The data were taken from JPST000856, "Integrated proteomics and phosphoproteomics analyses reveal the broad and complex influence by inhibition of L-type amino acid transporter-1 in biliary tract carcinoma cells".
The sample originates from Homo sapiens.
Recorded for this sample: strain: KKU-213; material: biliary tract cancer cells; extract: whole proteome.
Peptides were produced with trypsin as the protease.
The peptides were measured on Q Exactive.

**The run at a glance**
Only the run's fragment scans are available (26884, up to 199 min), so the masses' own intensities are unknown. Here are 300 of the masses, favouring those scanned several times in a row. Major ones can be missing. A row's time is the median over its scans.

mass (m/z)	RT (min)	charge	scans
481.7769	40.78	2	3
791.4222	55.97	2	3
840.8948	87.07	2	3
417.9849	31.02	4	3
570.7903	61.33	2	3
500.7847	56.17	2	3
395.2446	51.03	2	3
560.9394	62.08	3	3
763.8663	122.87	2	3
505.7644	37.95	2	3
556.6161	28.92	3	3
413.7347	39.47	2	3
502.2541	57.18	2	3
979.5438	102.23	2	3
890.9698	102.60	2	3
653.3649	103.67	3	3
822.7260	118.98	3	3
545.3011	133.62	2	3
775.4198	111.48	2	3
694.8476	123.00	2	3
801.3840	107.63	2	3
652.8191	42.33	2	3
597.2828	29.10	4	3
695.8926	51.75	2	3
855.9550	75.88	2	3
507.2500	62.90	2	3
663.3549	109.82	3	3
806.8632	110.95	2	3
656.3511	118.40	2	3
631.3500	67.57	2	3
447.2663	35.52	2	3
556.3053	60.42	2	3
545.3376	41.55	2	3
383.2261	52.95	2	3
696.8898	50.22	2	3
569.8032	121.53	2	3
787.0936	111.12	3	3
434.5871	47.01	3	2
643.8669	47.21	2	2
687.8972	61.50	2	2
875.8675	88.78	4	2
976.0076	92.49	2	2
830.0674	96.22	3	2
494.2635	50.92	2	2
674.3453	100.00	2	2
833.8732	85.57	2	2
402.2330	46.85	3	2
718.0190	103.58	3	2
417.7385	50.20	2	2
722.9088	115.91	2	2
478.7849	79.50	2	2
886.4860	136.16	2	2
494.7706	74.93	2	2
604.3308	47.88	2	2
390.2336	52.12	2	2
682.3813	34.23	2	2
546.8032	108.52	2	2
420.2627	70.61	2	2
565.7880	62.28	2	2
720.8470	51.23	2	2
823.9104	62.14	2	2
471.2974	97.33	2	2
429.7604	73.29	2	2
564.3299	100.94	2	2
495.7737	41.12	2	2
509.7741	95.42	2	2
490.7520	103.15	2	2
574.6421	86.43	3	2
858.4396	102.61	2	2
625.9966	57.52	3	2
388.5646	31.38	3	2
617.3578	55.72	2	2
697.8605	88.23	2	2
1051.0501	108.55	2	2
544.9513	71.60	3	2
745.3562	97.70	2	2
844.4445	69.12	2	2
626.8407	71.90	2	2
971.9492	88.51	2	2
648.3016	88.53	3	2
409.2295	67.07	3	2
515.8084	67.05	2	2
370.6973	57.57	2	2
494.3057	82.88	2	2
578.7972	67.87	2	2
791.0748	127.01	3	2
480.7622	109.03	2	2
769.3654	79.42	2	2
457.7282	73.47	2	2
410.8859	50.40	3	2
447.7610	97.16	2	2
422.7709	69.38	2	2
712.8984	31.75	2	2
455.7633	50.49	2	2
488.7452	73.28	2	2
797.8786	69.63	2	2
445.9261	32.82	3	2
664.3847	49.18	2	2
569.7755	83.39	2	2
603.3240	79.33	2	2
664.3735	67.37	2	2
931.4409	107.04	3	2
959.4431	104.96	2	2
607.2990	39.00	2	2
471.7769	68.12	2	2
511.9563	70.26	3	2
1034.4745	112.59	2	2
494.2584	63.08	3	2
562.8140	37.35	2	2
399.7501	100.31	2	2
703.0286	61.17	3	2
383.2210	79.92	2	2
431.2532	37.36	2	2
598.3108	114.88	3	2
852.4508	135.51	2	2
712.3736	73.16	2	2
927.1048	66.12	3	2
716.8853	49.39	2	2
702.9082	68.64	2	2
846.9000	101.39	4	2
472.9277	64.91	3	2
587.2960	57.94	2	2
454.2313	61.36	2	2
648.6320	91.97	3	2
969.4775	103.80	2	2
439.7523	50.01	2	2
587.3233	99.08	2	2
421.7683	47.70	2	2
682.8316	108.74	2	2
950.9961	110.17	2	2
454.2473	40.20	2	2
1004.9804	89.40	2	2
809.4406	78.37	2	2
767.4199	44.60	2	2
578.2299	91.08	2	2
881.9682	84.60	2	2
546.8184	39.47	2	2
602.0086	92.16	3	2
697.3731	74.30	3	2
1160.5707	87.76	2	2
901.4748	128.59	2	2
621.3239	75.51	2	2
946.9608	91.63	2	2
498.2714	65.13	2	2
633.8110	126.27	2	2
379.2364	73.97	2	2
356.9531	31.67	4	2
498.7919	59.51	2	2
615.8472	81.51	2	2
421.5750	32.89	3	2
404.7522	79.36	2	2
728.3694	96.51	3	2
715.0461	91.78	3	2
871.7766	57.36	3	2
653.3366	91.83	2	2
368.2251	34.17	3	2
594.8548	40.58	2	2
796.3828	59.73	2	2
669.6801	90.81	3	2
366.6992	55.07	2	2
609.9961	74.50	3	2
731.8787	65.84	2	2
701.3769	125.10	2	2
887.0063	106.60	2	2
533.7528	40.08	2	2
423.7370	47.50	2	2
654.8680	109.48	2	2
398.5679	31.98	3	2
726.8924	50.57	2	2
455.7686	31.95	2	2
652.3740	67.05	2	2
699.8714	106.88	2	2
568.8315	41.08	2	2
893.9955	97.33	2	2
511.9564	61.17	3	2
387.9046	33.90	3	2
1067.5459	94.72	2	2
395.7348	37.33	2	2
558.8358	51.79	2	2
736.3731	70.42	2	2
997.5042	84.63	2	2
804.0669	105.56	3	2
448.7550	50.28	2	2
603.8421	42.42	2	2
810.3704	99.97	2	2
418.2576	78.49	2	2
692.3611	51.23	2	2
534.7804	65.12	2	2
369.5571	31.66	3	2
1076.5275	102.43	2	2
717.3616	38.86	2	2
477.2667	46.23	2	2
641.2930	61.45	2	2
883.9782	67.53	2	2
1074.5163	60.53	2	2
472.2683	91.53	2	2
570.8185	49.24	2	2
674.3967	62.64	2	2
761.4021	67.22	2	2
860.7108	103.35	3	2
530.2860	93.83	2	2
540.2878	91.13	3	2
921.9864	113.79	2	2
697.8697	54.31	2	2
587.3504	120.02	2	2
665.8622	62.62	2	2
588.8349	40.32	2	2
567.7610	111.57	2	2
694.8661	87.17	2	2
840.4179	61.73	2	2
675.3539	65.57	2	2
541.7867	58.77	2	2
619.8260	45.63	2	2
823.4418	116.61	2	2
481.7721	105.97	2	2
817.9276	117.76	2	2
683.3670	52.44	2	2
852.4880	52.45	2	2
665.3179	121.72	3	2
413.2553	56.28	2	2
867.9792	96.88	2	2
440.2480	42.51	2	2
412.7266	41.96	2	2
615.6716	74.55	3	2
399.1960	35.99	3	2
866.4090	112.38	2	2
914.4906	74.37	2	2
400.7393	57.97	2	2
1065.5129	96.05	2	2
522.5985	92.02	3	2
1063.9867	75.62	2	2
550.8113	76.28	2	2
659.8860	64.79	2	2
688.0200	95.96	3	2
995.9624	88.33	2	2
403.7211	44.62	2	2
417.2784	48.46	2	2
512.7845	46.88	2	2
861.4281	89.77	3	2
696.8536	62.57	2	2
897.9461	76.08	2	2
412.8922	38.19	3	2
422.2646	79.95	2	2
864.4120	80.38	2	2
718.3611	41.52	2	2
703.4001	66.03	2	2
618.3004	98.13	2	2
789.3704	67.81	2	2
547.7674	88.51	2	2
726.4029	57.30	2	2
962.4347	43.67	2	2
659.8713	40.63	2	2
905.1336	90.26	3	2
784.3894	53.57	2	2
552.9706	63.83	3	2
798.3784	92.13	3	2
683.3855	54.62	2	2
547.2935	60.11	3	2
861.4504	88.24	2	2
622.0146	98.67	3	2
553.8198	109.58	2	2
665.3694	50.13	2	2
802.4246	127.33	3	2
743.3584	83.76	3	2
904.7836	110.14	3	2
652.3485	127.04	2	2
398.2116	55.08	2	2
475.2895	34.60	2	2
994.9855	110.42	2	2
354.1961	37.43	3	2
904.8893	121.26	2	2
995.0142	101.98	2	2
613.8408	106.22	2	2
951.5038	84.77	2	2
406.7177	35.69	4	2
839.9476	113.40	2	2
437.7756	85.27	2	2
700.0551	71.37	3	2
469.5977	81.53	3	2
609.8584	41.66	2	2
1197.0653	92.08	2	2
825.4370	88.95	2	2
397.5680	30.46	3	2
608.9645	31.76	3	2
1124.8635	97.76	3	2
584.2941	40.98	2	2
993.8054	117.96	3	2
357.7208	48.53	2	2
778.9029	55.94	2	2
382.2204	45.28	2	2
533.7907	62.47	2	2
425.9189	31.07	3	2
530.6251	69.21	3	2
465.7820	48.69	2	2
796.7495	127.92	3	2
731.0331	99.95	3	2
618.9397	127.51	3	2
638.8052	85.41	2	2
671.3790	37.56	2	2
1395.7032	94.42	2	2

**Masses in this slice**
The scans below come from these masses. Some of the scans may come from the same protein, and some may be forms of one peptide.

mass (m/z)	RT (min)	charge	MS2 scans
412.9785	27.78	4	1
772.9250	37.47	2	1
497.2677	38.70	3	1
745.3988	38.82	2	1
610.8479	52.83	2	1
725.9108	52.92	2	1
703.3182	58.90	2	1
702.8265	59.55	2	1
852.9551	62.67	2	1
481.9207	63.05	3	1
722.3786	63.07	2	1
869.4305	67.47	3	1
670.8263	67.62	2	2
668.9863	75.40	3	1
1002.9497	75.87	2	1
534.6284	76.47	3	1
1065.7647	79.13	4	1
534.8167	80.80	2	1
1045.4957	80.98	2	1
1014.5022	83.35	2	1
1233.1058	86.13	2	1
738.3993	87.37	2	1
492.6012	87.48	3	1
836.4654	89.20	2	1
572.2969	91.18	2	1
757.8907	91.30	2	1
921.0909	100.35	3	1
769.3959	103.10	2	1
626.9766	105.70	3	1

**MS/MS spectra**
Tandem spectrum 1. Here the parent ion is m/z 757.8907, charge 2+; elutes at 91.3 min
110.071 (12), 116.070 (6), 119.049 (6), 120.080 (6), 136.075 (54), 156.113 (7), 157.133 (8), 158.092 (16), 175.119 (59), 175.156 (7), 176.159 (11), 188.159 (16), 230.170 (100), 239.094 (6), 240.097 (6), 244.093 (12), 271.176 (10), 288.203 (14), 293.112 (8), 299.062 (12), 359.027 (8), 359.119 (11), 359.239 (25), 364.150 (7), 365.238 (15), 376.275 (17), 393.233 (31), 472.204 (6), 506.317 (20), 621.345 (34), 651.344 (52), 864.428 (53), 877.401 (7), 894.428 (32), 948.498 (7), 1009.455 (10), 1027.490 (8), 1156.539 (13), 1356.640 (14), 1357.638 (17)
Possible sequences:
1. [TMT6plex]-YLN[Deamidated]QDYEALR (0.99)
From: Calpain-2 catalytic subunit (CAPN2, P17655)
Annotated peaks: 136.08 Y immonium | 158.09 y1-NH3+ | 175.12 y1+ | 230.17 intact tag | 244.09 int. N[Deamidated]Q | 271.18 y2-NH3+ | 288.20 y2+ | 293.11 int. YE | 359.12 int. N[Deamidated]QD | 359.24 y3+ | 364.15 int. YEA | 365.24 a1+ | 393.23 b1+ | 472.20 int. LN[Deamidated]QD | 506.32 b2+ | 621.35 b3+ | 651.34 y5+ | 864.43 b5+ | 877.40 y7-NH3+ | 894.43 y7+ | 1009.46 y8+ | 1027.49 b6+ | 1156.54 b7+

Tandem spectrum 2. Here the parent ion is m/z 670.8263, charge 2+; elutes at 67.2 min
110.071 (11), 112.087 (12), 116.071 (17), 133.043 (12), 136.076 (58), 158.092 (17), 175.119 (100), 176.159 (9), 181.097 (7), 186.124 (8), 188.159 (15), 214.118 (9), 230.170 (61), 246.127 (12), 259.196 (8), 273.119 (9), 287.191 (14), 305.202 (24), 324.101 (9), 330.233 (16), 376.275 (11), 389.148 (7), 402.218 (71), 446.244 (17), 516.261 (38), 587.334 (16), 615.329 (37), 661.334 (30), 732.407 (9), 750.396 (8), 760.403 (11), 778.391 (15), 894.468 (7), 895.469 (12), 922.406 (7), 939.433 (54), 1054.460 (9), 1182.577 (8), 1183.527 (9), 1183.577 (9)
Possible sequences:
1. [TMT6plex]-GN[Deamidated]NVYC[Carbamidomethyl]LDR (0.99)
From: Coatomer subunit alpha (COPA, P53621)
Annotated peaks: 112.09 R-NH3 immonium | 133.04 C(cam) immonium | 136.08 Y immonium | 158.09 y1-NH3+ | 175.12 y1+ | 186.12 int. NV-CO | 214.12 int. NV | 230.17 intact tag | 259.20 a1+ | 273.12 y2-NH3+ | 287.19 b1+ | 324.10 int. YC[Carbamidomethyl] | 389.15 int. C[Carbamidomethyl]LD | 402.22 b2+ | 516.26 b3+ | 587.33 a4+ | 615.33 b4+ | 750.40 a5+ | 778.39 b5+ | 922.41 y7-NH3+ | 939.43 y7+ | 1054.46 y8+

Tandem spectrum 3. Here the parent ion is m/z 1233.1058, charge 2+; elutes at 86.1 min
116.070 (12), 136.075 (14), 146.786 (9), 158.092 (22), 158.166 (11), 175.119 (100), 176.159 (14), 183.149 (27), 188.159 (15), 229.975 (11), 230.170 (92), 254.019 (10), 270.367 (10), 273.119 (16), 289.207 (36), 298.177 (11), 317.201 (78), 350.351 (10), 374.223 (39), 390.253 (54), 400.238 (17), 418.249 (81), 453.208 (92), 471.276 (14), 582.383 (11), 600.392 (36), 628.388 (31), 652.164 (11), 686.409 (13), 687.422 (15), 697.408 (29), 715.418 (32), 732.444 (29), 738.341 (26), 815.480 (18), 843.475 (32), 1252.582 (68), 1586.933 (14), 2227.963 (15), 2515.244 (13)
Possible sequences:
1. [TMT6plex]-STPLSQPSAN[Deamidated]GVQTEGLDYDR (0.90)
From: Protein enabled homolog (ENAH, Q8N8S7)
Annotated peaks: 136.08 Y immonium | 158.09 y1-NH3+ | 175.12 y1+ | 230.17 intact tag | 273.12 y2-NH3+ | 289.21 a1+ | 298.18 int. PLS | 317.20 b1+ | 390.25 a2+ | 400.24 b2-H2O+ | 418.25 b2+ | 453.21 y3+ | 600.39 a4+ | 628.39 b4+ | 687.42 a5+ | 697.41 b5-H2O+ | 715.42 b5+ | 738.34 y6+ | 815.48 a6+ | 843.48 b6+ | 1252.58 y11+

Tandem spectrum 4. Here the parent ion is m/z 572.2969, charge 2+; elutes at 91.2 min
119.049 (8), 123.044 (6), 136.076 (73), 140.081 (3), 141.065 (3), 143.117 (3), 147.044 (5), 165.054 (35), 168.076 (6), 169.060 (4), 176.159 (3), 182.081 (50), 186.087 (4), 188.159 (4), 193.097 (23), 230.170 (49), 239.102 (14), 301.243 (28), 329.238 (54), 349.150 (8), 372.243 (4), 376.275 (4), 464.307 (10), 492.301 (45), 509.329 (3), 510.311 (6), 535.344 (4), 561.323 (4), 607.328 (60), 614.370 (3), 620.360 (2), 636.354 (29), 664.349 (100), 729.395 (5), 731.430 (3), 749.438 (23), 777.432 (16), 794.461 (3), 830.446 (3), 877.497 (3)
Possible sequences:
1. [TMT6plex]-VYN[Deamidated]GLQGY (0.99)
From: DnaJ homolog subfamily B member 11 (DNAJB11, Q9UBS4)
Annotated peaks: 136.08 Y immonium | 182.08 y1+ | 186.09 int. QG | 230.17 intact tag | 239.10 y2+ | 301.24 a1+ | 329.24 b1+ | 349.15 y3-H2O+ | 464.31 a2+ | 492.30 b2+ | 607.33 b3+ | 636.35 a4+ | 664.35 b4+ | 749.44 a5+ | 777.43 b5+

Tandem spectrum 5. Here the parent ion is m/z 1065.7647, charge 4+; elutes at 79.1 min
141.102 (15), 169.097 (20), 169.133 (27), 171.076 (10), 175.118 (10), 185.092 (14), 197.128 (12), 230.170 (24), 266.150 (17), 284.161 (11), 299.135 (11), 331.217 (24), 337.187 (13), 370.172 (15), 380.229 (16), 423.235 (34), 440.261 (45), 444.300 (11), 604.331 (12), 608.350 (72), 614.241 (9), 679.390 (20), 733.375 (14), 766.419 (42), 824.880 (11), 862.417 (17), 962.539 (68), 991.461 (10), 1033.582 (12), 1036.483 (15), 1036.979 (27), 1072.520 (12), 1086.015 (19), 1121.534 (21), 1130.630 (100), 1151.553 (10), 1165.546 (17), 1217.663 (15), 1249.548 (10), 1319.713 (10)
Possible sequences:
1. [TMT6plex]-TLC[Carbamidomethyl]EEEEEGQGRPQQAVASPSNAEDTSPAPVSAPAPPAR (0.99)
From: EH domain-binding protein 1-like protein 1 (EHBP1L1, Q8N3D4)
Annotated peaks: 141.10 int. PA-CO | 169.10 int. PA | 169.13 int. PV-CO | 175.12 y1+ | 185.09 int. SP | 197.13 int. PV | 230.17 intact tag | 266.15 int. PAP | 284.16 int. PVS | 299.14 int. PSN | 331.22 b1+ | 337.19 int. APAP | 370.17 int. PSNA | 423.24 y4-NH3+ | 440.26 y4+ | 444.30 b2+ | 604.33 b3+ | 608.35 y6+ | 614.24 int. PSNAED | 679.39 y7+ | 733.38 b4+ | 766.42 y8+ | 862.42 b5+ | 962.54 y10+ | 991.46 b6+ | 1033.58 y11+ | 1036.48 b16++ | 1036.98 b16++ isotope | 1086.02 b17++ | 1121.53 b18++ | 1130.63 y12+ | 1217.66 y13+ | 1249.55 b8+

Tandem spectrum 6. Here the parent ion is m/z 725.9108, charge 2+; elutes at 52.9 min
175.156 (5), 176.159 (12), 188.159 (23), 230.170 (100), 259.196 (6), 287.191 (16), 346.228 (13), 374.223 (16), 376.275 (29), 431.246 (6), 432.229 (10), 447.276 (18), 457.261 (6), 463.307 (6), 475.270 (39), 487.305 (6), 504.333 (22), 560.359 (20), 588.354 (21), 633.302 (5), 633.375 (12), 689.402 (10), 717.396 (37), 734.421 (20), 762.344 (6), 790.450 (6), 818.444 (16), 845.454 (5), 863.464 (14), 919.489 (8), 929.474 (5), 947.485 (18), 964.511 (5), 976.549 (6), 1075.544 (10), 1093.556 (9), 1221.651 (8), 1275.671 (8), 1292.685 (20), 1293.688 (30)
Possible sequences:
1. [TMT6plex]-GSTIETEQK[TMT6plex] (0.99)
From: Protein enabled homolog (ENAH, Q8N8S7)
Annotated peaks: 230.17 intact tag | 259.20 a1+ | 287.19 b1+ | 346.23 a2+ | 374.22 b2+ | 376.28 y1+ | 447.28 a3+ | 457.26 b3-H2O+ | 475.27 b3+ | 487.31 y2-NH3+ | 504.33 y2+ | 560.36 a4+ | 588.35 b4+ | 633.38 y3+ | 689.40 a5+ | 717.40 b5+ | 734.42 y4+ | 790.45 a6+ | 818.44 b6+ | 845.45 y5-H2O+ | 863.46 y5+ | 919.49 a7+ | 929.47 b7-H2O+ | 947.49 b7+ | 976.55 y6+ | 1075.54 b8+

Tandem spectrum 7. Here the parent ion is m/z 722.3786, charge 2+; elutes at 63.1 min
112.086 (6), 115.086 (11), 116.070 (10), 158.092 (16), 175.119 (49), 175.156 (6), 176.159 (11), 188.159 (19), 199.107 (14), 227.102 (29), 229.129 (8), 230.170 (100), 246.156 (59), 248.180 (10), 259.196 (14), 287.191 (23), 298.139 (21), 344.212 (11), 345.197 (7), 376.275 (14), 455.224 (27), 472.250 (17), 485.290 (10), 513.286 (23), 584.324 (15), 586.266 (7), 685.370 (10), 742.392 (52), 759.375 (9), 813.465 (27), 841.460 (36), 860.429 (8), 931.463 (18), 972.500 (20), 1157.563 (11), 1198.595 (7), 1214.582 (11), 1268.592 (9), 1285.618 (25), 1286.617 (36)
Possible sequences:
1. [TMT6plex]-GPEATGVMPEAR (0.99)
From: EH domain-binding protein 1-like protein 1 (EHBP1L1, Q8N3D4)
Annotated peaks: 112.09 R-NH3 immonium | 158.09 y1-NH3+ | 175.12 y1+ | 199.11 int. PE-CO | 227.10 int. PE | 229.13 y2-NH3+ | 230.17 intact tag | 246.16 y2+ | 259.20 a1+ | 287.19 b1+ | 298.14 int. PEA | 455.22 y4-NH3+ | 472.25 y4+ | 485.29 a3+ | 513.29 b3+ | 584.32 b4+ | 586.27 y5-NH3+ | 685.37 b5+ | 742.39 b6+ | 759.38 y7+ | 813.47 a7+ | 841.46 b7+ | 860.43 y8+ | 931.46 y9+ | 972.50 b8+ | 1157.56 y11+ | 1198.60 b10+

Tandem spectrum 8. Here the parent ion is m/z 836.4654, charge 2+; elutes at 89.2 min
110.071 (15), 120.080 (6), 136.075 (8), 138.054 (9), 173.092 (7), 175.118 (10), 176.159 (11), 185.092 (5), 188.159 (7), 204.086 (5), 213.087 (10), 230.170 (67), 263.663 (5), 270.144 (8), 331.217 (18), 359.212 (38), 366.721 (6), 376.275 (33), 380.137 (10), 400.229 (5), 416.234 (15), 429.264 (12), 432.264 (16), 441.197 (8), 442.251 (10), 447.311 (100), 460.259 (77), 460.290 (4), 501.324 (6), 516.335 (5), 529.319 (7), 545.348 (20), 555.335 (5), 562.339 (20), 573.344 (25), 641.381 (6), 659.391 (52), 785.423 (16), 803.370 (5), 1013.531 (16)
Possible sequences:
1. [TMT6plex]-ETIPDIDPN[Deamidated]AK[TMT6plex] (0.99)
From: Coatomer subunit alpha (COPA, P53621)
Annotated peaks: 185.09 int. PD-CO | 213.09 int. PD | 230.17 intact tag | 331.22 a1+ | 359.21 b1+ | 376.28 y1+ | 432.26 a2+ | 441.20 int. PDID | 442.25 b2-H2O+ | 447.31 y2+ | 460.26 b2+ | 545.35 a3+ | 555.34 b3-H2O+ | 562.34 y3+ | 573.34 b3+ | 641.38 y4-H2O+ | 659.39 y4+ | 785.42 b5+ | 1013.53 b7+

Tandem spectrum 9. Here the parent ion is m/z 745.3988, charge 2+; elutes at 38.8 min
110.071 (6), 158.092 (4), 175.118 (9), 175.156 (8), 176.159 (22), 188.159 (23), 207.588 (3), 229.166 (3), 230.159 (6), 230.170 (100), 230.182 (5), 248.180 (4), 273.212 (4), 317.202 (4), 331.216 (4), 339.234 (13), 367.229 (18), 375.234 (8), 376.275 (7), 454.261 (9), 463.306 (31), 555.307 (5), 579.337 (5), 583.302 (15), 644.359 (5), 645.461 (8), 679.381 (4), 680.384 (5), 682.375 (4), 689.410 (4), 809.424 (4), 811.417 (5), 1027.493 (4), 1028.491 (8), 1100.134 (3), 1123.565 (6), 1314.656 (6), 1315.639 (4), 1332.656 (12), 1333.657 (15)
Possible sequences:
1. [TMT6plex]-HSEVETDSK[TMT6plex] (0.99)
From: Cell growth-regulating nucleolar protein (LYAR, Q9NX58)
Annotated peaks: 110.07 H immonium | 230.17 intact tag | 339.23 a1+ | 367.23 b1+ | 376.28 y1+ | 454.26 b2+ | 463.31 y2+ | 555.31 a3+ | 583.30 b3+ | 679.38 y4+ | 682.38 b4+ | 811.42 b5+ | 1027.49 b7+ | 1123.57 y8+

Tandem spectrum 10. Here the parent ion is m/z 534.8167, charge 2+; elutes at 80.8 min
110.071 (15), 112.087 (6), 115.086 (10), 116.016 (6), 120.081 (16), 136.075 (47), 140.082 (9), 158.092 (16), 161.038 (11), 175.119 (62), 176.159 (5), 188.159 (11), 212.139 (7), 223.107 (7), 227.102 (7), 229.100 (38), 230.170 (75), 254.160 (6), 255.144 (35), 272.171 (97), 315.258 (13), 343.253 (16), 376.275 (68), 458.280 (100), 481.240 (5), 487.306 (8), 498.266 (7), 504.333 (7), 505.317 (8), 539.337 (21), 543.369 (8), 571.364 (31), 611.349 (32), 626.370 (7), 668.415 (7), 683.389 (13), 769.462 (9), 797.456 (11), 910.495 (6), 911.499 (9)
Possible sequences:
1. [TMT6plex]-LDIPEPR (0.85)
2. [TMT6plex]-IDIPEPR (0.10)
These differ only by I and L, which have the same mass.
From: Plexin-B2 (PLXNB2, O15031) (or a close relative)
Annotated peaks (best match): 112.09 R-NH3 immonium | 158.09 y1-NH3+ | 175.12 y1+ | 227.10 int. PE | 230.17 intact tag | 254.16 y2-H2O+ | 255.14 y2-NH3+ | 272.17 y2+ | 315.26 a1+ | 343.25 b1+ | 458.28 b2+ | 481.24 y4-NH3+ | 498.27 y4+ | 543.37 a3+ | 571.36 b3+ | 611.35 y5+ | 668.42 b4+ | 769.46 a5+ | 797.46 b5+

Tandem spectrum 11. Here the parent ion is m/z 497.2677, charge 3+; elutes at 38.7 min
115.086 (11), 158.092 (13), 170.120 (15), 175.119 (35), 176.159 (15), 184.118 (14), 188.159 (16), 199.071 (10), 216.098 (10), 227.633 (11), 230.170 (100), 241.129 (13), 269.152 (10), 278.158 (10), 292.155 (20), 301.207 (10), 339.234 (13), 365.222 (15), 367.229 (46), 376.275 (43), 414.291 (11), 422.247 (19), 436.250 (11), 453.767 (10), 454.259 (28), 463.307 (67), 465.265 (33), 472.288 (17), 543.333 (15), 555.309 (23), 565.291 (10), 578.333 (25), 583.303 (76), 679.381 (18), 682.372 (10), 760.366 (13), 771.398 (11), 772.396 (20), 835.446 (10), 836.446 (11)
Same neutral mass as scan 9, at another charge and at about the same time. The peaks in common include that scan's b1+, b2+, b3+, b4+, y1+, y2+ and y4+.
Possible sequences:
1. [TMT6plex]-HSEVETDSK[TMT6plex] (0.99)
From: Cell growth-regulating nucleolar protein (LYAR, Q9NX58)
Annotated peaks: 184.12 b1++ | 227.63 b2++ | 230.17 intact tag | 292.16 b3++ | 339.23 a1+ | 367.23 b1+ | 376.28 y1+ | 436.25 b2-H2O+ | 454.26 b2+ | 463.31 y2+ | 555.31 a3+ | 565.29 b3-H2O+ | 578.33 y3+ | 583.30 b3+ | 679.38 y4+ | 682.37 b4+

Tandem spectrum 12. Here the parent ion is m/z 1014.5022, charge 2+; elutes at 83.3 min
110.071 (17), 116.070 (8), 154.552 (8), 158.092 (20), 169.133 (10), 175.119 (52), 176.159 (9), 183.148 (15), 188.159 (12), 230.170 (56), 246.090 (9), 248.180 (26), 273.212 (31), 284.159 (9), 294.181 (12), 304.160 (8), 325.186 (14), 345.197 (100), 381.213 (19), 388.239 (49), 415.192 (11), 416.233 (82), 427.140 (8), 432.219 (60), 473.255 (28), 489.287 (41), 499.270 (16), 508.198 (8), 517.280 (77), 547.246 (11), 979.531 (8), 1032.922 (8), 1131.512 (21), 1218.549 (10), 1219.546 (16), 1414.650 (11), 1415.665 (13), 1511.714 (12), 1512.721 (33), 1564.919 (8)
Possible sequences:
1. [TMT6plex]-DATPPVSPINMEDQER (0.99)
From: Transcription factor JunB (JUNB, P17275)
Annotated peaks: 158.09 y1-NH3+ | 175.12 y1+ | 230.17 intact tag | 246.09 int. NM | 284.16 int. PVS | 294.18 int. PPV | 304.16 y2+ | 325.19 int. PIN | 345.20 b1+ | 381.21 int. PPVS | 388.24 a2+ | 415.19 y3-NH3+ | 416.23 b2+ | 432.22 y3+ | 489.29 a3+ | 499.27 b3-H2O+ | 517.28 b3+ | 547.25 y4+ | 1131.51 y9+ | 1218.55 y10+ | 1414.65 y12+ | 1415.67 y12+ isotope | 1511.71 y13+

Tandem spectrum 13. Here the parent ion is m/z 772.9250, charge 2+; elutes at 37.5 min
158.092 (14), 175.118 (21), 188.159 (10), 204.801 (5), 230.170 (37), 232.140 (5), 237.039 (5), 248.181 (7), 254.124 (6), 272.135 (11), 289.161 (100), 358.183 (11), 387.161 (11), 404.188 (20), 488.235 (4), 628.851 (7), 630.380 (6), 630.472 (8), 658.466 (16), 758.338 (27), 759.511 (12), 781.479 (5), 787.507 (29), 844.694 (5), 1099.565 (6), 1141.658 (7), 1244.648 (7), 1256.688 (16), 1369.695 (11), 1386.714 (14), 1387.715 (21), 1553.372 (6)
Possible sequences:
1. [TMT6plex]-AK[TMT6plex]EPAGEN[Deamidated]GGR (0.99)
From: NADPH--cytochrome P450 reductase (POR, P16435)
Annotated peaks: 158.09 y1-NH3+ | 175.12 y1+ | 230.17 intact tag | 232.14 y2+ | 272.14 y3-NH3+ | 289.16 y3+ | 387.16 y4-NH3+ | 404.19 y4+ | 628.85 b8++ | 630.47 a2+ | 658.47 b2+ | 758.34 y8+ | 759.51 a3+ | 787.51 b3+ | 1141.66 b7+ | 1244.65 y10+ | 1256.69 b8+

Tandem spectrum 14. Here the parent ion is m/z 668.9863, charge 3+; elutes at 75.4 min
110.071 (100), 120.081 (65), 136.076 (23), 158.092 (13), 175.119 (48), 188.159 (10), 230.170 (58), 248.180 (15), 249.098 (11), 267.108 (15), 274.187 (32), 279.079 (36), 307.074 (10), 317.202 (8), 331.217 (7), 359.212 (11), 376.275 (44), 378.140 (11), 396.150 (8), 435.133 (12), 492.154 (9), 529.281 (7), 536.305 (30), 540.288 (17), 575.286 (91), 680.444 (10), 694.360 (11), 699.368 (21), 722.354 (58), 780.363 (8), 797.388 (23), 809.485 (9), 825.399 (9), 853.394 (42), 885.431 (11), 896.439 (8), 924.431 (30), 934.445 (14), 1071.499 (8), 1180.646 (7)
Possible sequences:
1. [TMT6plex]-ETDFMAFHQEHEVR (0.99)
From: Isoform 8 of SUN domain-containing protein 1 (SUN1, O94901-9) (or a close relative)
Annotated peaks: 110.07 H immonium | 120.08 F immonium | 158.09 y1-NH3+ | 175.12 y1+ | 230.17 intact tag | 249.10 int. EH-H2O | 267.11 int. EH | 274.19 y2+ | 331.22 a1+ | 359.21 b1+ | 378.14 int. EHE-H2O | 396.15 int. EHE | 540.29 y4+ | 575.29 b3+ | 694.36 a4+ | 722.35 b4+ | 780.36 y6-NH3+ | 797.39 y6+ | 825.40 a5+ | 853.39 b5+ | 896.44 a6+ | 924.43 b6+ | 934.45 y7+ | 1071.50 b7+

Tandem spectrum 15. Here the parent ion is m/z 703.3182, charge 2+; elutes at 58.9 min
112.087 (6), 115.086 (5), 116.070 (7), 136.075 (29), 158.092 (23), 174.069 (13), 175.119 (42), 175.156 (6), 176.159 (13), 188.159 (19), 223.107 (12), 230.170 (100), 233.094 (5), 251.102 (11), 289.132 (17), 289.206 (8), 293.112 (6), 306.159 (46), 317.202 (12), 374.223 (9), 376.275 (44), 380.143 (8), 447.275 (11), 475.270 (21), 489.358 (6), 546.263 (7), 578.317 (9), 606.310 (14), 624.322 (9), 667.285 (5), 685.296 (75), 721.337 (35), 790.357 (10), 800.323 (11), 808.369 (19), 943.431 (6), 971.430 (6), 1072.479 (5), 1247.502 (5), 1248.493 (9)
Possible sequences:
1. [TMT6plex]-SGTMN[Deamidated]SYEMR (0.99)
From: Calpain-2 catalytic subunit (CAPN2, P17655)
Annotated peaks: 112.09 R-NH3 immonium | 136.08 Y immonium | 158.09 y1-NH3+ | 175.12 y1+ | 223.11 int. SY-CO | 230.17 intact tag | 233.09 int. TM | 251.10 int. SY | 289.13 y2-NH3+ | 289.21 a1+ | 293.11 int. YE | 306.16 y2+ | 317.20 b1+ | 374.22 b2+ | 380.14 int. SYE | 447.28 a3+ | 475.27 b3+ | 578.32 a4+ | 606.31 b4+ | 667.29 y5-H2O+ | 685.30 y5+ | 721.34 b5+ | 790.36 b6-H2O+ | 800.32 y6+ | 808.37 b6+ | 943.43 a7+ | 971.43 b7+

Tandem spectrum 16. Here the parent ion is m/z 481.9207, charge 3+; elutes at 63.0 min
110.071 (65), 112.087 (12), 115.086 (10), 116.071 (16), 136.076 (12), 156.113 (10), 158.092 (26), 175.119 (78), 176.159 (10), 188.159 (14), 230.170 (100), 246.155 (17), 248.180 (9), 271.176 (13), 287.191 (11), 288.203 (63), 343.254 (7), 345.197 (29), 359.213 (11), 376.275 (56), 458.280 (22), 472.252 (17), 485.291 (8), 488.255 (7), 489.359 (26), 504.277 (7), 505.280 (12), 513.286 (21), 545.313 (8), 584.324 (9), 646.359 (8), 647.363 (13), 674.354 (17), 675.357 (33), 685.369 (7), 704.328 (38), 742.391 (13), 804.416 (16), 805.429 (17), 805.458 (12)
The same neutral mass as scan 7, in a different charge state and at about the same time. Recurring here: that scan's b1+, b3+, b4+, b5+, b6+, y1+, y2+ and y4+.
Possible sequences:
1. [TMT6plex]-GPEATGVMPEAR (0.99)
From: EH domain-binding protein 1-like protein 1 (EHBP1L1, Q8N3D4)
Annotated peaks: 112.09 R-NH3 immonium | 158.09 y1-NH3+ | 175.12 y1+ | 230.17 intact tag | 246.16 y2+ | 287.19 b1+ | 472.25 y4+ | 485.29 a3+ | 513.29 b3+ | 584.32 b4+ | 685.37 b5+ | 742.39 b6+

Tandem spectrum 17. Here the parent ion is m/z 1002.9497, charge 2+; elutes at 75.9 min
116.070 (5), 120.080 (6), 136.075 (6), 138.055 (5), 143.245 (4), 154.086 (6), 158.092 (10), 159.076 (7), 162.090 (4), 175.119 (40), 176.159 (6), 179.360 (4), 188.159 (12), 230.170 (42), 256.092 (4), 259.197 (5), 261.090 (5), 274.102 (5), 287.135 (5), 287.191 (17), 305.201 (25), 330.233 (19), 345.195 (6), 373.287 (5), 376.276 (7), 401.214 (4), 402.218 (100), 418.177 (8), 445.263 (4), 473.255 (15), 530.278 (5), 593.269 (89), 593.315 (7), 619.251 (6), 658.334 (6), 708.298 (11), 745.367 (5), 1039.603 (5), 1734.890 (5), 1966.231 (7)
Possible sequences:
1. [TMT6plex]-GN[Deamidated]AGQSNYGFAN[Deamidated]SAMER (0.99)
From: Fatty acid synthase (FASN, P49327)
Annotated peaks: 120.08 F immonium | 136.08 Y immonium | 158.09 y1-NH3+ | 159.08 int. SA | 175.12 y1+ | 230.17 intact tag | 256.09 int. AN[Deamidated]S-H2O | 259.20 a1+ | 261.09 int. ME | 274.10 int. AN[Deamidated]S | 287.14 y2-NH3+ | 287.19 b1+ | 402.22 b2+ | 418.18 y3-NH3+ | 445.26 a3+ | 473.26 b3+ | 530.28 b4+ | 593.27 y5+ | 658.33 b5+ | 708.30 y6+ | 745.37 b6+

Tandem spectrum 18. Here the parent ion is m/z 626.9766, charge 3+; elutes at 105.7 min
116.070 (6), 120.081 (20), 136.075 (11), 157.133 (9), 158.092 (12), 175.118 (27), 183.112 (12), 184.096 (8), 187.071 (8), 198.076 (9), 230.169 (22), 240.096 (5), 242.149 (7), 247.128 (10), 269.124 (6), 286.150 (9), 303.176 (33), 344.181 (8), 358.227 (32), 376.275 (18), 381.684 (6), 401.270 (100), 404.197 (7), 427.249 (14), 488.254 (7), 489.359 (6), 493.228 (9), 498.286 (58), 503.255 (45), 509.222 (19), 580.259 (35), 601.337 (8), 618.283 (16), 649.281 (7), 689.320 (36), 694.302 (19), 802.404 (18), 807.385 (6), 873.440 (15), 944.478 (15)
Possible sequences:
1. [TMT6plex]-QC[Trioxidation]ANLQAAIADAEQR (0.90)
From: Keratin, type II cytoskeletal 6A (KRT6A, P02538) (or a close relative), a common contaminant
Annotated peaks: 158.09 y1-NH3+ | 175.12 y1+ | 187.07 int. AD | 230.17 intact tag | 242.15 int. LQ | 286.15 y2-NH3+ | 303.18 y2+ | 358.23 b1+ | 503.26 y4+ | 509.22 b2+ | 580.26 b3+ | 618.28 y5+ | 689.32 y6+ | 694.30 b4+ | 802.40 y7+ | 807.39 b5+ | 873.44 y8+ | 944.48 y9+

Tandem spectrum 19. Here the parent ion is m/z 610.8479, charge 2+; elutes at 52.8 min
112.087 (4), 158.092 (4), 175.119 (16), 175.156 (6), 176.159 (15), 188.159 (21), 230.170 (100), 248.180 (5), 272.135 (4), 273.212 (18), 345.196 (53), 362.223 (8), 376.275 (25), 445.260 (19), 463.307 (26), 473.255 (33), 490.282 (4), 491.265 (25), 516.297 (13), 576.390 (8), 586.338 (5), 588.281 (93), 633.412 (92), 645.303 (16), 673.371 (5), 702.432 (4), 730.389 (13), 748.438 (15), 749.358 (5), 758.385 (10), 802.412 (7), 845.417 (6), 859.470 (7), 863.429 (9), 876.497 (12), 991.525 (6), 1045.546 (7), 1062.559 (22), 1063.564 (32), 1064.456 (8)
Possible sequences:
1. [TMT6plex]-NEDGSLK[TMT6plex] (0.65)
2. [TMT6plex]-NEDGLSK[TMT6plex] (0.20)
The peaks leave doubt about the order of one residue pair.
From: TPR and ankyrin repeat-containing protein 1 (TRANK1, O15050), if the peptide is right
Annotated peaks (best match): 230.17 intact tag | 376.28 y1+ | 445.26 a2+ | 473.26 b2+ | 576.39 y3+ | 588.28 b3+ | 633.41 y4+ | 645.30 b4+ | 748.44 y5+ | 845.42 b6+ | 859.47 y6-H2O+

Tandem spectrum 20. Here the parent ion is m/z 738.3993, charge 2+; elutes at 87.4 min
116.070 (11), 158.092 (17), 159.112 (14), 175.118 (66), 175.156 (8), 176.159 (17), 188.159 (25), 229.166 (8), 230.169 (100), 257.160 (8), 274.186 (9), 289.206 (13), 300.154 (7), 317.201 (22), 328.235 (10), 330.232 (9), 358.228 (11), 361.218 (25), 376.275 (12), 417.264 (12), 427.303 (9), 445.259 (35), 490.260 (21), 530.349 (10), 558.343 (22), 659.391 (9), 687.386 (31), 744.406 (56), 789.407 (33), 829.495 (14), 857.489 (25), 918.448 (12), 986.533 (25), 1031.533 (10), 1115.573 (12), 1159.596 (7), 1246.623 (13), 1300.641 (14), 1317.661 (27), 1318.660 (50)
Possible sequences:
1. [TMT6plex]-SQLEGLEESVR (0.99)
From: Plexin-B2 (PLXNB2, O15031)
Annotated peaks: 158.09 y1-NH3+ | 175.12 y1+ | 230.17 intact tag | 257.16 y2-NH3+ | 274.19 y2+ | 289.21 a1+ | 300.15 int. LEG | 317.20 b1+ | 361.22 y3+ | 417.26 a2+ | 445.26 b2+ | 490.26 y4+ | 530.35 a3+ | 558.34 b3+ | 659.39 a4+ | 687.39 b4+ | 744.41 b5+ | 789.41 y7+ | 829.50 a6+ | 857.49 b6+ | 918.45 y8+ | 986.53 b7+ | 1031.53 y9+ | 1115.57 b8+ | 1159.60 y10+

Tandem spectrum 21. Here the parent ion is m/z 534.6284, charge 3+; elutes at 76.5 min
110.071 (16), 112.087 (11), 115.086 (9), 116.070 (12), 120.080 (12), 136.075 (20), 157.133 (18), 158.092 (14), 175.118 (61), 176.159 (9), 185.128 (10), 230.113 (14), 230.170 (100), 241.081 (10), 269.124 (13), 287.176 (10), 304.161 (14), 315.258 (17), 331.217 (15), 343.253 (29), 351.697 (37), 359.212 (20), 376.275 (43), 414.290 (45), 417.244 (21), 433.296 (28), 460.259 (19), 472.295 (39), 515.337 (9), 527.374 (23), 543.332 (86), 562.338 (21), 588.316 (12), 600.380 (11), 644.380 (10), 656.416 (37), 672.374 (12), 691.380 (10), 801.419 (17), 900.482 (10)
Possible sequences:
1. [TMT6plex]-IALEEDERLER (0.99)
From: EH domain-binding protein 1-like protein 1 (EHBP1L1, Q8N3D4)
Annotated peaks: 112.09 R-NH3 immonium | 158.09 y1-NH3+ | 175.12 y1+ | 230.17 intact tag | 287.18 y4++ | 304.16 y2+ | 315.26 a1+ | 343.25 b1+ | 351.70 y5++ | 414.29 b2+ | 417.24 y3+ | 527.37 b3+ | 656.42 b4+ | 900.48 b6+

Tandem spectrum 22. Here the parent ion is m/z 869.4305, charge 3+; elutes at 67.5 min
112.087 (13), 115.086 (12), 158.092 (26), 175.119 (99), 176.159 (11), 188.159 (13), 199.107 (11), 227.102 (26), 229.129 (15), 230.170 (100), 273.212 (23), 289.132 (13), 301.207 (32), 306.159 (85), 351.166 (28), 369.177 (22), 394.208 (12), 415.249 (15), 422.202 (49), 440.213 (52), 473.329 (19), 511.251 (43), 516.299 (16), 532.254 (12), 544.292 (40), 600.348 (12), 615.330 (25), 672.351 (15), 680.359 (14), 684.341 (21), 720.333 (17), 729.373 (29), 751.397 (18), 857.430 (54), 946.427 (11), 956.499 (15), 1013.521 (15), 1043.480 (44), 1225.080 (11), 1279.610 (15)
Possible sequences:
1. [TMT6plex]-ANEAGGQVGPEAPRPPETSPEMR (0.99)
From: EH domain-binding protein 1-like protein 1 (EHBP1L1, Q8N3D4)
Annotated peaks: 112.09 R-NH3 immonium | 158.09 y1-NH3+ | 175.12 y1+ | 199.11 int. PE-CO | 227.10 int. PE | 230.17 intact tag | 273.21 a1+ | 289.13 y2-NH3+ | 301.21 b1+ | 306.16 y2+ | 415.25 b2+ | 516.30 a3+ | 532.25 y4+ | 544.29 b3+ | 615.33 b4+ | 672.35 b5+ | 684.34 y12++ | 720.33 y6+ | 729.37 b6+ | 857.43 b7+ | 946.43 y8+ | 956.50 b8+ | 1013.52 b9+ | 1043.48 y9+ | 1279.61 y11-NH3+

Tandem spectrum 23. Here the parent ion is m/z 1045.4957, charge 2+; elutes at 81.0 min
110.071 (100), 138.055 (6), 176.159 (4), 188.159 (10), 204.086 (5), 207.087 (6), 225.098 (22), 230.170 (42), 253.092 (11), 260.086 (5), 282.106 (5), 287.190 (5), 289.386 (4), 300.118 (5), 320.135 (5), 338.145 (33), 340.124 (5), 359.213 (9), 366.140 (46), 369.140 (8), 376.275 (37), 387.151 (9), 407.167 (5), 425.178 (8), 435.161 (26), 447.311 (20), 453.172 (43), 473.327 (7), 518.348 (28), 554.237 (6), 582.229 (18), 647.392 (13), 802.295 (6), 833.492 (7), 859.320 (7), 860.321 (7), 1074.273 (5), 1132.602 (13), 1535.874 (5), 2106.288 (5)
Possible sequences:
1. [Acetyl]-ADHSFSDGVPSDSVEAAK[TMT6plex] (0.99)
From: Nucleosome assembly protein 1-like 4 (NAP1L4, Q99733)
Annotated peaks: 110.07 H immonium | 207.09 int. HS-H2O | 225.10 int. HS | 230.17 intact tag | 253.09 int. DH | 260.09 int. SDG | 282.11 int. PSD-H2O | 300.12 int. PSD | 338.15 a3+ | 340.12 int. DHS | 366.14 b3+ | 376.28 y1+ | 387.15 int. PSDS | 425.18 a4+ | 435.16 b4-H2O+ | 447.31 y2+ | 453.17 b4+ | 518.35 y3+ | 582.23 b5-H2O+ | 647.39 y4+ | 802.30 b7+ | 833.49 y6+ | 859.32 b8+ | 860.32 b8+ isotope | 1132.60 y9+

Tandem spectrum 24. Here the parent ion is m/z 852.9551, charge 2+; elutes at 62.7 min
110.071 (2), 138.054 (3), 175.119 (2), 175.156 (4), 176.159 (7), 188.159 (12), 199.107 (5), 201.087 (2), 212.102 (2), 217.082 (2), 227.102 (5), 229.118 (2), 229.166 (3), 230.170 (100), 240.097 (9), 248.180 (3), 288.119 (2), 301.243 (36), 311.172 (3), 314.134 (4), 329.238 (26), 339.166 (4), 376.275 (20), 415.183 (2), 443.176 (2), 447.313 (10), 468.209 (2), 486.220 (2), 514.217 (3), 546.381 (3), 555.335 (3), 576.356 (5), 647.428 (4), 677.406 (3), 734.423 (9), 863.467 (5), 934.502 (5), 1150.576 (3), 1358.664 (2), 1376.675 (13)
Possible sequences:
1. [TMT6plex]-VPESEAEGTEAK[TMT6plex] (0.99)
From: EH domain-binding protein 1-like protein 1 (EHBP1L1, Q8N3D4)
Annotated peaks: 199.11 int. PE-CO | 201.09 int. EA | 217.08 int. ES | 227.10 int. PE | 230.17 intact tag | 288.12 int. SEA | 301.24 a1+ | 314.13 int. PES | 329.24 b1+ | 376.28 y1+ | 443.18 int. PESE | 447.31 y2+ | 514.22 int. PESEA | 555.34 b3+ | 576.36 y3+ | 677.41 y4+ | 734.42 y5+ | 863.47 y6+ | 934.50 y7+ | 1150.58 y9+ | 1358.66 y11-H2O+ | 1376.68 y11+

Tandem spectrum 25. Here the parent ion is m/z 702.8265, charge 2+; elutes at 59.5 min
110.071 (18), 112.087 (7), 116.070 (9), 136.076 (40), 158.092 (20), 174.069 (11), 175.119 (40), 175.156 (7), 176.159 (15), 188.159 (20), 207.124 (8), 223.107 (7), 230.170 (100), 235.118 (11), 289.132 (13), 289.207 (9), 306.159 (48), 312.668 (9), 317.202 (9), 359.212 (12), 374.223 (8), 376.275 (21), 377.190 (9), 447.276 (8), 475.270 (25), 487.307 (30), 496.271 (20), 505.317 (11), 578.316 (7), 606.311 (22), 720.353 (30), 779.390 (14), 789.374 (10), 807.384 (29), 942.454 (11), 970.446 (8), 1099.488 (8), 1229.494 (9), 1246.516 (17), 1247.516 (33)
Compared with scan 15, the neutral mass is about 0.98 Da lighter. Shared peaks include scan 15's b1+, b2+, b3+, b4+, y1+ and y2+. Moved by the same mass: that scan's b5+ to 720.35, b6+ to 807.38, b7+ to 970.45.
Possible sequences:
1. [TMT6plex]-SGTMNSYEMR (0.99)
From: Calpain-2 catalytic subunit (CAPN2, P17655)
Annotated peaks: 112.09 R-NH3 immonium | 136.08 Y immonium | 158.09 y1-NH3+ | 175.12 y1+ | 230.17 intact tag | 289.13 y2-NH3+ | 289.21 a1+ | 306.16 y2+ | 317.20 b1+ | 374.22 b2+ | 447.28 a3+ | 475.27 b3+ | 578.32 a4+ | 606.31 b4+ | 720.35 b5+ | 779.39 a6+ | 789.37 b6-H2O+ | 807.38 b6+ | 942.45 a7+ | 970.45 b7+ | 1099.49 b8+

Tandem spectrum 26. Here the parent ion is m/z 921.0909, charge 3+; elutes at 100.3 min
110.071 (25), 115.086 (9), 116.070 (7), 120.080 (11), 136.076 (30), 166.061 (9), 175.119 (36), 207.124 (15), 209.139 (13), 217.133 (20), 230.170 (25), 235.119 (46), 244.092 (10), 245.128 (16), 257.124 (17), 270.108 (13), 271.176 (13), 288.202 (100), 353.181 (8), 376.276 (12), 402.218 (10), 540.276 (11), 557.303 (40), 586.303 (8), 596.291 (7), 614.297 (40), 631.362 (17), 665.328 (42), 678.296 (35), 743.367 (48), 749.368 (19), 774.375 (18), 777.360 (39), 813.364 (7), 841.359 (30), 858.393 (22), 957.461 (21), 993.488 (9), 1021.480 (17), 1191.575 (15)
Possible sequences:
1. [TMT6plex]-DGM[Oxidation]EYPFIGEGEPHVDGEPGDLR (0.90)
From: DnaJ homolog subfamily B member 11 (DNAJB11, Q9UBS4)
Annotated peaks: 110.07 H immonium | 120.08 F immonium | 136.08 Y immonium | 175.12 y1+ | 207.12 int. PH-CO | 217.13 int. PF-CO | 230.17 intact tag | 235.12 int. PH | 244.09 int. GEG | 245.13 int. PF | 270.11 int. PGD | 271.18 y2-NH3+ | 288.20 y2+ | 402.22 b2+ | 540.28 y5-NH3+ | 557.30 y5+ | 596.29 y11++ | 614.30 b4-CH4SO+ | 678.30 b4+ | 743.37 y7+ | 777.36 b5-CH4SO+ | 813.36 a5+ | 841.36 b5+ | 858.39 y8+ | 957.46 y9+ | 1021.48 b7-CH4SO+ | 1191.58 y11+

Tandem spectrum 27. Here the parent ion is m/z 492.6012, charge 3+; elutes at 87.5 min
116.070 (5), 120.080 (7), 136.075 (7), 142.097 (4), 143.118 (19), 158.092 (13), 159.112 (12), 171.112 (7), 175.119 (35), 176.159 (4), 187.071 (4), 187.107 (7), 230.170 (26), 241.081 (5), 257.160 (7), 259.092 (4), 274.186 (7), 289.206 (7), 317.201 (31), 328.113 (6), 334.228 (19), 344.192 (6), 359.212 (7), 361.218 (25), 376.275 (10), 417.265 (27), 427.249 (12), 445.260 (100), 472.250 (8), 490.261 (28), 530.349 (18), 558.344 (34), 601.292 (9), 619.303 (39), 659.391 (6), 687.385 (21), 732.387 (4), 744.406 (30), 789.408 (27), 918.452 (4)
The same neutral mass as scan 20, at another charge and at about the same time. Recurring here: that scan's b4+, b5+, y1+, y2+, y3+, y4+, y7+ and y8+.
Possible sequences:
1. [TMT6plex]-SQLEGLEESVR (0.99)
From: Plexin-B2 (PLXNB2, O15031)
Annotated peaks: 143.12 int. GL-CO | 158.09 y1-NH3+ | 159.11 int. SV-CO | 171.11 int. GL | 175.12 y1+ | 187.07 int. EG | 187.11 int. SV | 230.17 intact tag | 241.08 int. EE-H2O | 257.16 y2-NH3+ | 259.09 int. EE | 274.19 y2+ | 289.21 a1+ | 317.20 b1+ | 344.19 y3-NH3+ | 361.22 y3+ | 417.27 a2+ | 427.25 b2-H2O+ | 445.26 b2+ | 472.25 y4-H2O+ | 490.26 y4+ | 530.35 a3+ | 558.34 b3+ | 601.29 y5-H2O+ | 619.30 y5+ | 659.39 a4+ | 687.39 b4+ | 732.39 y6+ | 744.41 b5+ | 789.41 y7+ | 918.45 y8+

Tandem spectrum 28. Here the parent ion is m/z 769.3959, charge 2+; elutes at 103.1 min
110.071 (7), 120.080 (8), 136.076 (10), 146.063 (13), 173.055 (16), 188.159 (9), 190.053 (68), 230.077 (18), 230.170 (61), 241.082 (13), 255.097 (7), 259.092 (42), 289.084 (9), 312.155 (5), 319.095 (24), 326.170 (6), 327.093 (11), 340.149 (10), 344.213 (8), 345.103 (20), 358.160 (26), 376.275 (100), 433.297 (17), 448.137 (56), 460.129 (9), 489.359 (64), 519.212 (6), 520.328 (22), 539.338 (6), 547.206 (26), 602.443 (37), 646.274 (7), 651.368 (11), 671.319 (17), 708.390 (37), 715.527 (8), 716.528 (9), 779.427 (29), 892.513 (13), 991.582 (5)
Possible sequences:
1. [Acetyl]-M[Oxidation]EEVVIAGMSGK[TMT6plex] (0.99)
From: Fatty acid synthase (FASN, P49327)
Annotated peaks: 190.05 b1+ | 230.17 intact tag | 241.08 int. EE-H2O | 255.10 b2-CH4SO+ | 259.09 int. EE | 319.10 b2+ | 340.15 int. EEV-H2O | 358.16 int. EEV | 376.28 y1+ | 433.30 y2+ | 448.14 b3+ | 519.21 a4+ | 520.33 y3+ | 547.21 b4+ | 646.27 b5+ | 651.37 y4+ | 708.39 y5+ | 779.43 y6+ | 892.51 y7+ | 991.58 y8+

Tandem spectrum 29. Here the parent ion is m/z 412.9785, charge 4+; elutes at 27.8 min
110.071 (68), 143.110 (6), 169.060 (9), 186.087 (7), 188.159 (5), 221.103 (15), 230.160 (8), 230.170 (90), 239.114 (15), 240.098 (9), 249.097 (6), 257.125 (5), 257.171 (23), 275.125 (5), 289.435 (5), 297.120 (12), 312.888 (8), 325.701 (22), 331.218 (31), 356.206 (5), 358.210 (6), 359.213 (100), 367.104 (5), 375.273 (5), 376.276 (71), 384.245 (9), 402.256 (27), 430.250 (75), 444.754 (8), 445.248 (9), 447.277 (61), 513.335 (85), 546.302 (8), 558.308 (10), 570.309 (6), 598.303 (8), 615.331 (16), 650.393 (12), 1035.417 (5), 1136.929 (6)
Possible sequences:
1. [TMT6plex]-EAQGQQQHHK[TMT6plex] (0.99)
From: Pseudouridylate synthase RPUSD4, mitochondrial (RPUSD4, Q96CM3)
Annotated peaks: 110.07 H immonium | 186.09 int. QG | 230.17 intact tag | 257.13 int. QQ | 257.17 y2++ | 275.13 int. HH | 325.70 y3++ | 331.22 a1+ | 359.21 b1+ | 376.28 y1+ | 402.26 a2+ | 430.25 b2+ | 445.25 y5-NH3++ | 513.34 y2+ | 546.30 y7++ | 558.31 b3+ | 598.30 b4-NH3+ | 615.33 b4+ | 650.39 y3+

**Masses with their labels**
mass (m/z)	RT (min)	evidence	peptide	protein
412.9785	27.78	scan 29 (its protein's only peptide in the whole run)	[TMT6plex]-EAQGQQQHHK[TMT6plex]	RPUSD4 (rests on one peptide)
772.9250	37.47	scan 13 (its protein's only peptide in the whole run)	[TMT6plex]-AK[TMT6plex]EPAGEN[Deamidated]GGR	POR (rests on one peptide)
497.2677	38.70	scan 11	[TMT6plex]-HSEVETDSK[TMT6plex]	LYAR
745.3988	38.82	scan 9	[TMT6plex]-HSEVETDSK[TMT6plex]	LYAR
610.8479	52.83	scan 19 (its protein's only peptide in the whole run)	[TMT6plex]-NEDGSLK[TMT6plex] (uncertain)	TRANK1, if the peptide is right (rests on one peptide)
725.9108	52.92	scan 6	[TMT6plex]-GSTIETEQK[TMT6plex]	ENAH
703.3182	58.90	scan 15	[TMT6plex]-SGTMN[Deamidated]SYEMR	CAPN2
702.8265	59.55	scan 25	[TMT6plex]-SGTMNSYEMR	CAPN2
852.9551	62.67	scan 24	[TMT6plex]-VPESEAEGTEAK[TMT6plex]	EHBP1L1
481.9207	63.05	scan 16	[TMT6plex]-GPEATGVMPEAR	EHBP1L1
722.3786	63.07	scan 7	[TMT6plex]-GPEATGVMPEAR	EHBP1L1
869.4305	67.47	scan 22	[TMT6plex]-ANEAGGQVGPEAPRPPETSPEMR	EHBP1L1
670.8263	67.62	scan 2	[TMT6plex]-GN[Deamidated]NVYC[Carbamidomethyl]LDR	COPA
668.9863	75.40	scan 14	[TMT6plex]-ETDFMAFHQEHEVR	SUN1 (or a close relative)
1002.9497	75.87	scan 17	[TMT6plex]-GN[Deamidated]AGQSNYGFAN[Deamidated]SAMER	FASN
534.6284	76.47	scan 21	[TMT6plex]-IALEEDERLER	EHBP1L1
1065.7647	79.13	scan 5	[TMT6plex]-TLC[Carbamidomethyl]EEEEEGQGRPQQAVASPSNAEDTSPAPVSAPAPPAR	EHBP1L1
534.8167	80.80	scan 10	[TMT6plex]-LDIPEPR	PLXNB2 (or a close relative)
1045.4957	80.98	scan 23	[Acetyl]-ADHSFSDGVPSDSVEAAK[TMT6plex]	NAP1L4
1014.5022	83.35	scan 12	[TMT6plex]-DATPPVSPINMEDQER	JUNB
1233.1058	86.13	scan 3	[TMT6plex]-STPLSQPSAN[Deamidated]GVQTEGLDYDR	ENAH
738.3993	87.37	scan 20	[TMT6plex]-SQLEGLEESVR	PLXNB2
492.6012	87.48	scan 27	[TMT6plex]-SQLEGLEESVR	PLXNB2
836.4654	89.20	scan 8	[TMT6plex]-ETIPDIDPN[Deamidated]AK[TMT6plex]	COPA
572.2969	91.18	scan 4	[TMT6plex]-VYN[Deamidated]GLQGY	DNAJB11
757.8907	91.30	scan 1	[TMT6plex]-YLN[Deamidated]QDYEALR	CAPN2
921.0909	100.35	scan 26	[TMT6plex]-DGM[Oxidation]EYPFIGEGEPHVDGEPGDLR	DNAJB11
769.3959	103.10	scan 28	[Acetyl]-M[Oxidation]EEVVIAGMSGK[TMT6plex]	FASN
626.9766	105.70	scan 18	[TMT6plex]-QC[Trioxidation]ANLQAAIADAEQR	KRT6A (or a close relative), a contaminant

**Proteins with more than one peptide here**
- Scans 1, 15 and 25: 2 peptides of Calpain-2 catalytic subunit (CAPN2, P17655). These scans cover residues 27-36 and 619-628 of its 700 residues.
- Scans 2 and 8: 2 peptides of Coatomer subunit alpha (COPA, P53621). These scans cover residues 575-583 and 783-793 of its 1224 residues.
- Scans 3 and 6: 2 peptides of Protein enabled homolog (ENAH, Q8N8S7). These scans cover residues 462-470 and 537-557 of its 591 residues.
- Scans 4 and 26: 2 peptides of DnaJ homolog subfamily B member 11 (DNAJB11, Q9UBS4). These scans cover residues 218-240 and 351-358 of its 358 residues.
- Scans 5, 7, 16, 21, 22 and 24: 5 peptides of EH domain-binding protein 1-like protein 1 (EHBP1L1, Q8N3D4). These scans cover residues 219-257, 267-289, 439-450, 711-722 and 1491-1501 of its 1523 residues.
- Scans 10, 20 and 27: 2 peptides of Plexin-B2 (PLXNB2, O15031). These scans cover residues 1236-1246 and 1302-1308 of its 1838 residues. 1 of the peptides could also come from a close relative.
- Scans 17 and 28: 2 peptides of Fatty acid synthase (FASN, P49327). These scans cover residues 1-12 and 2027-2043 of its 2511 residues.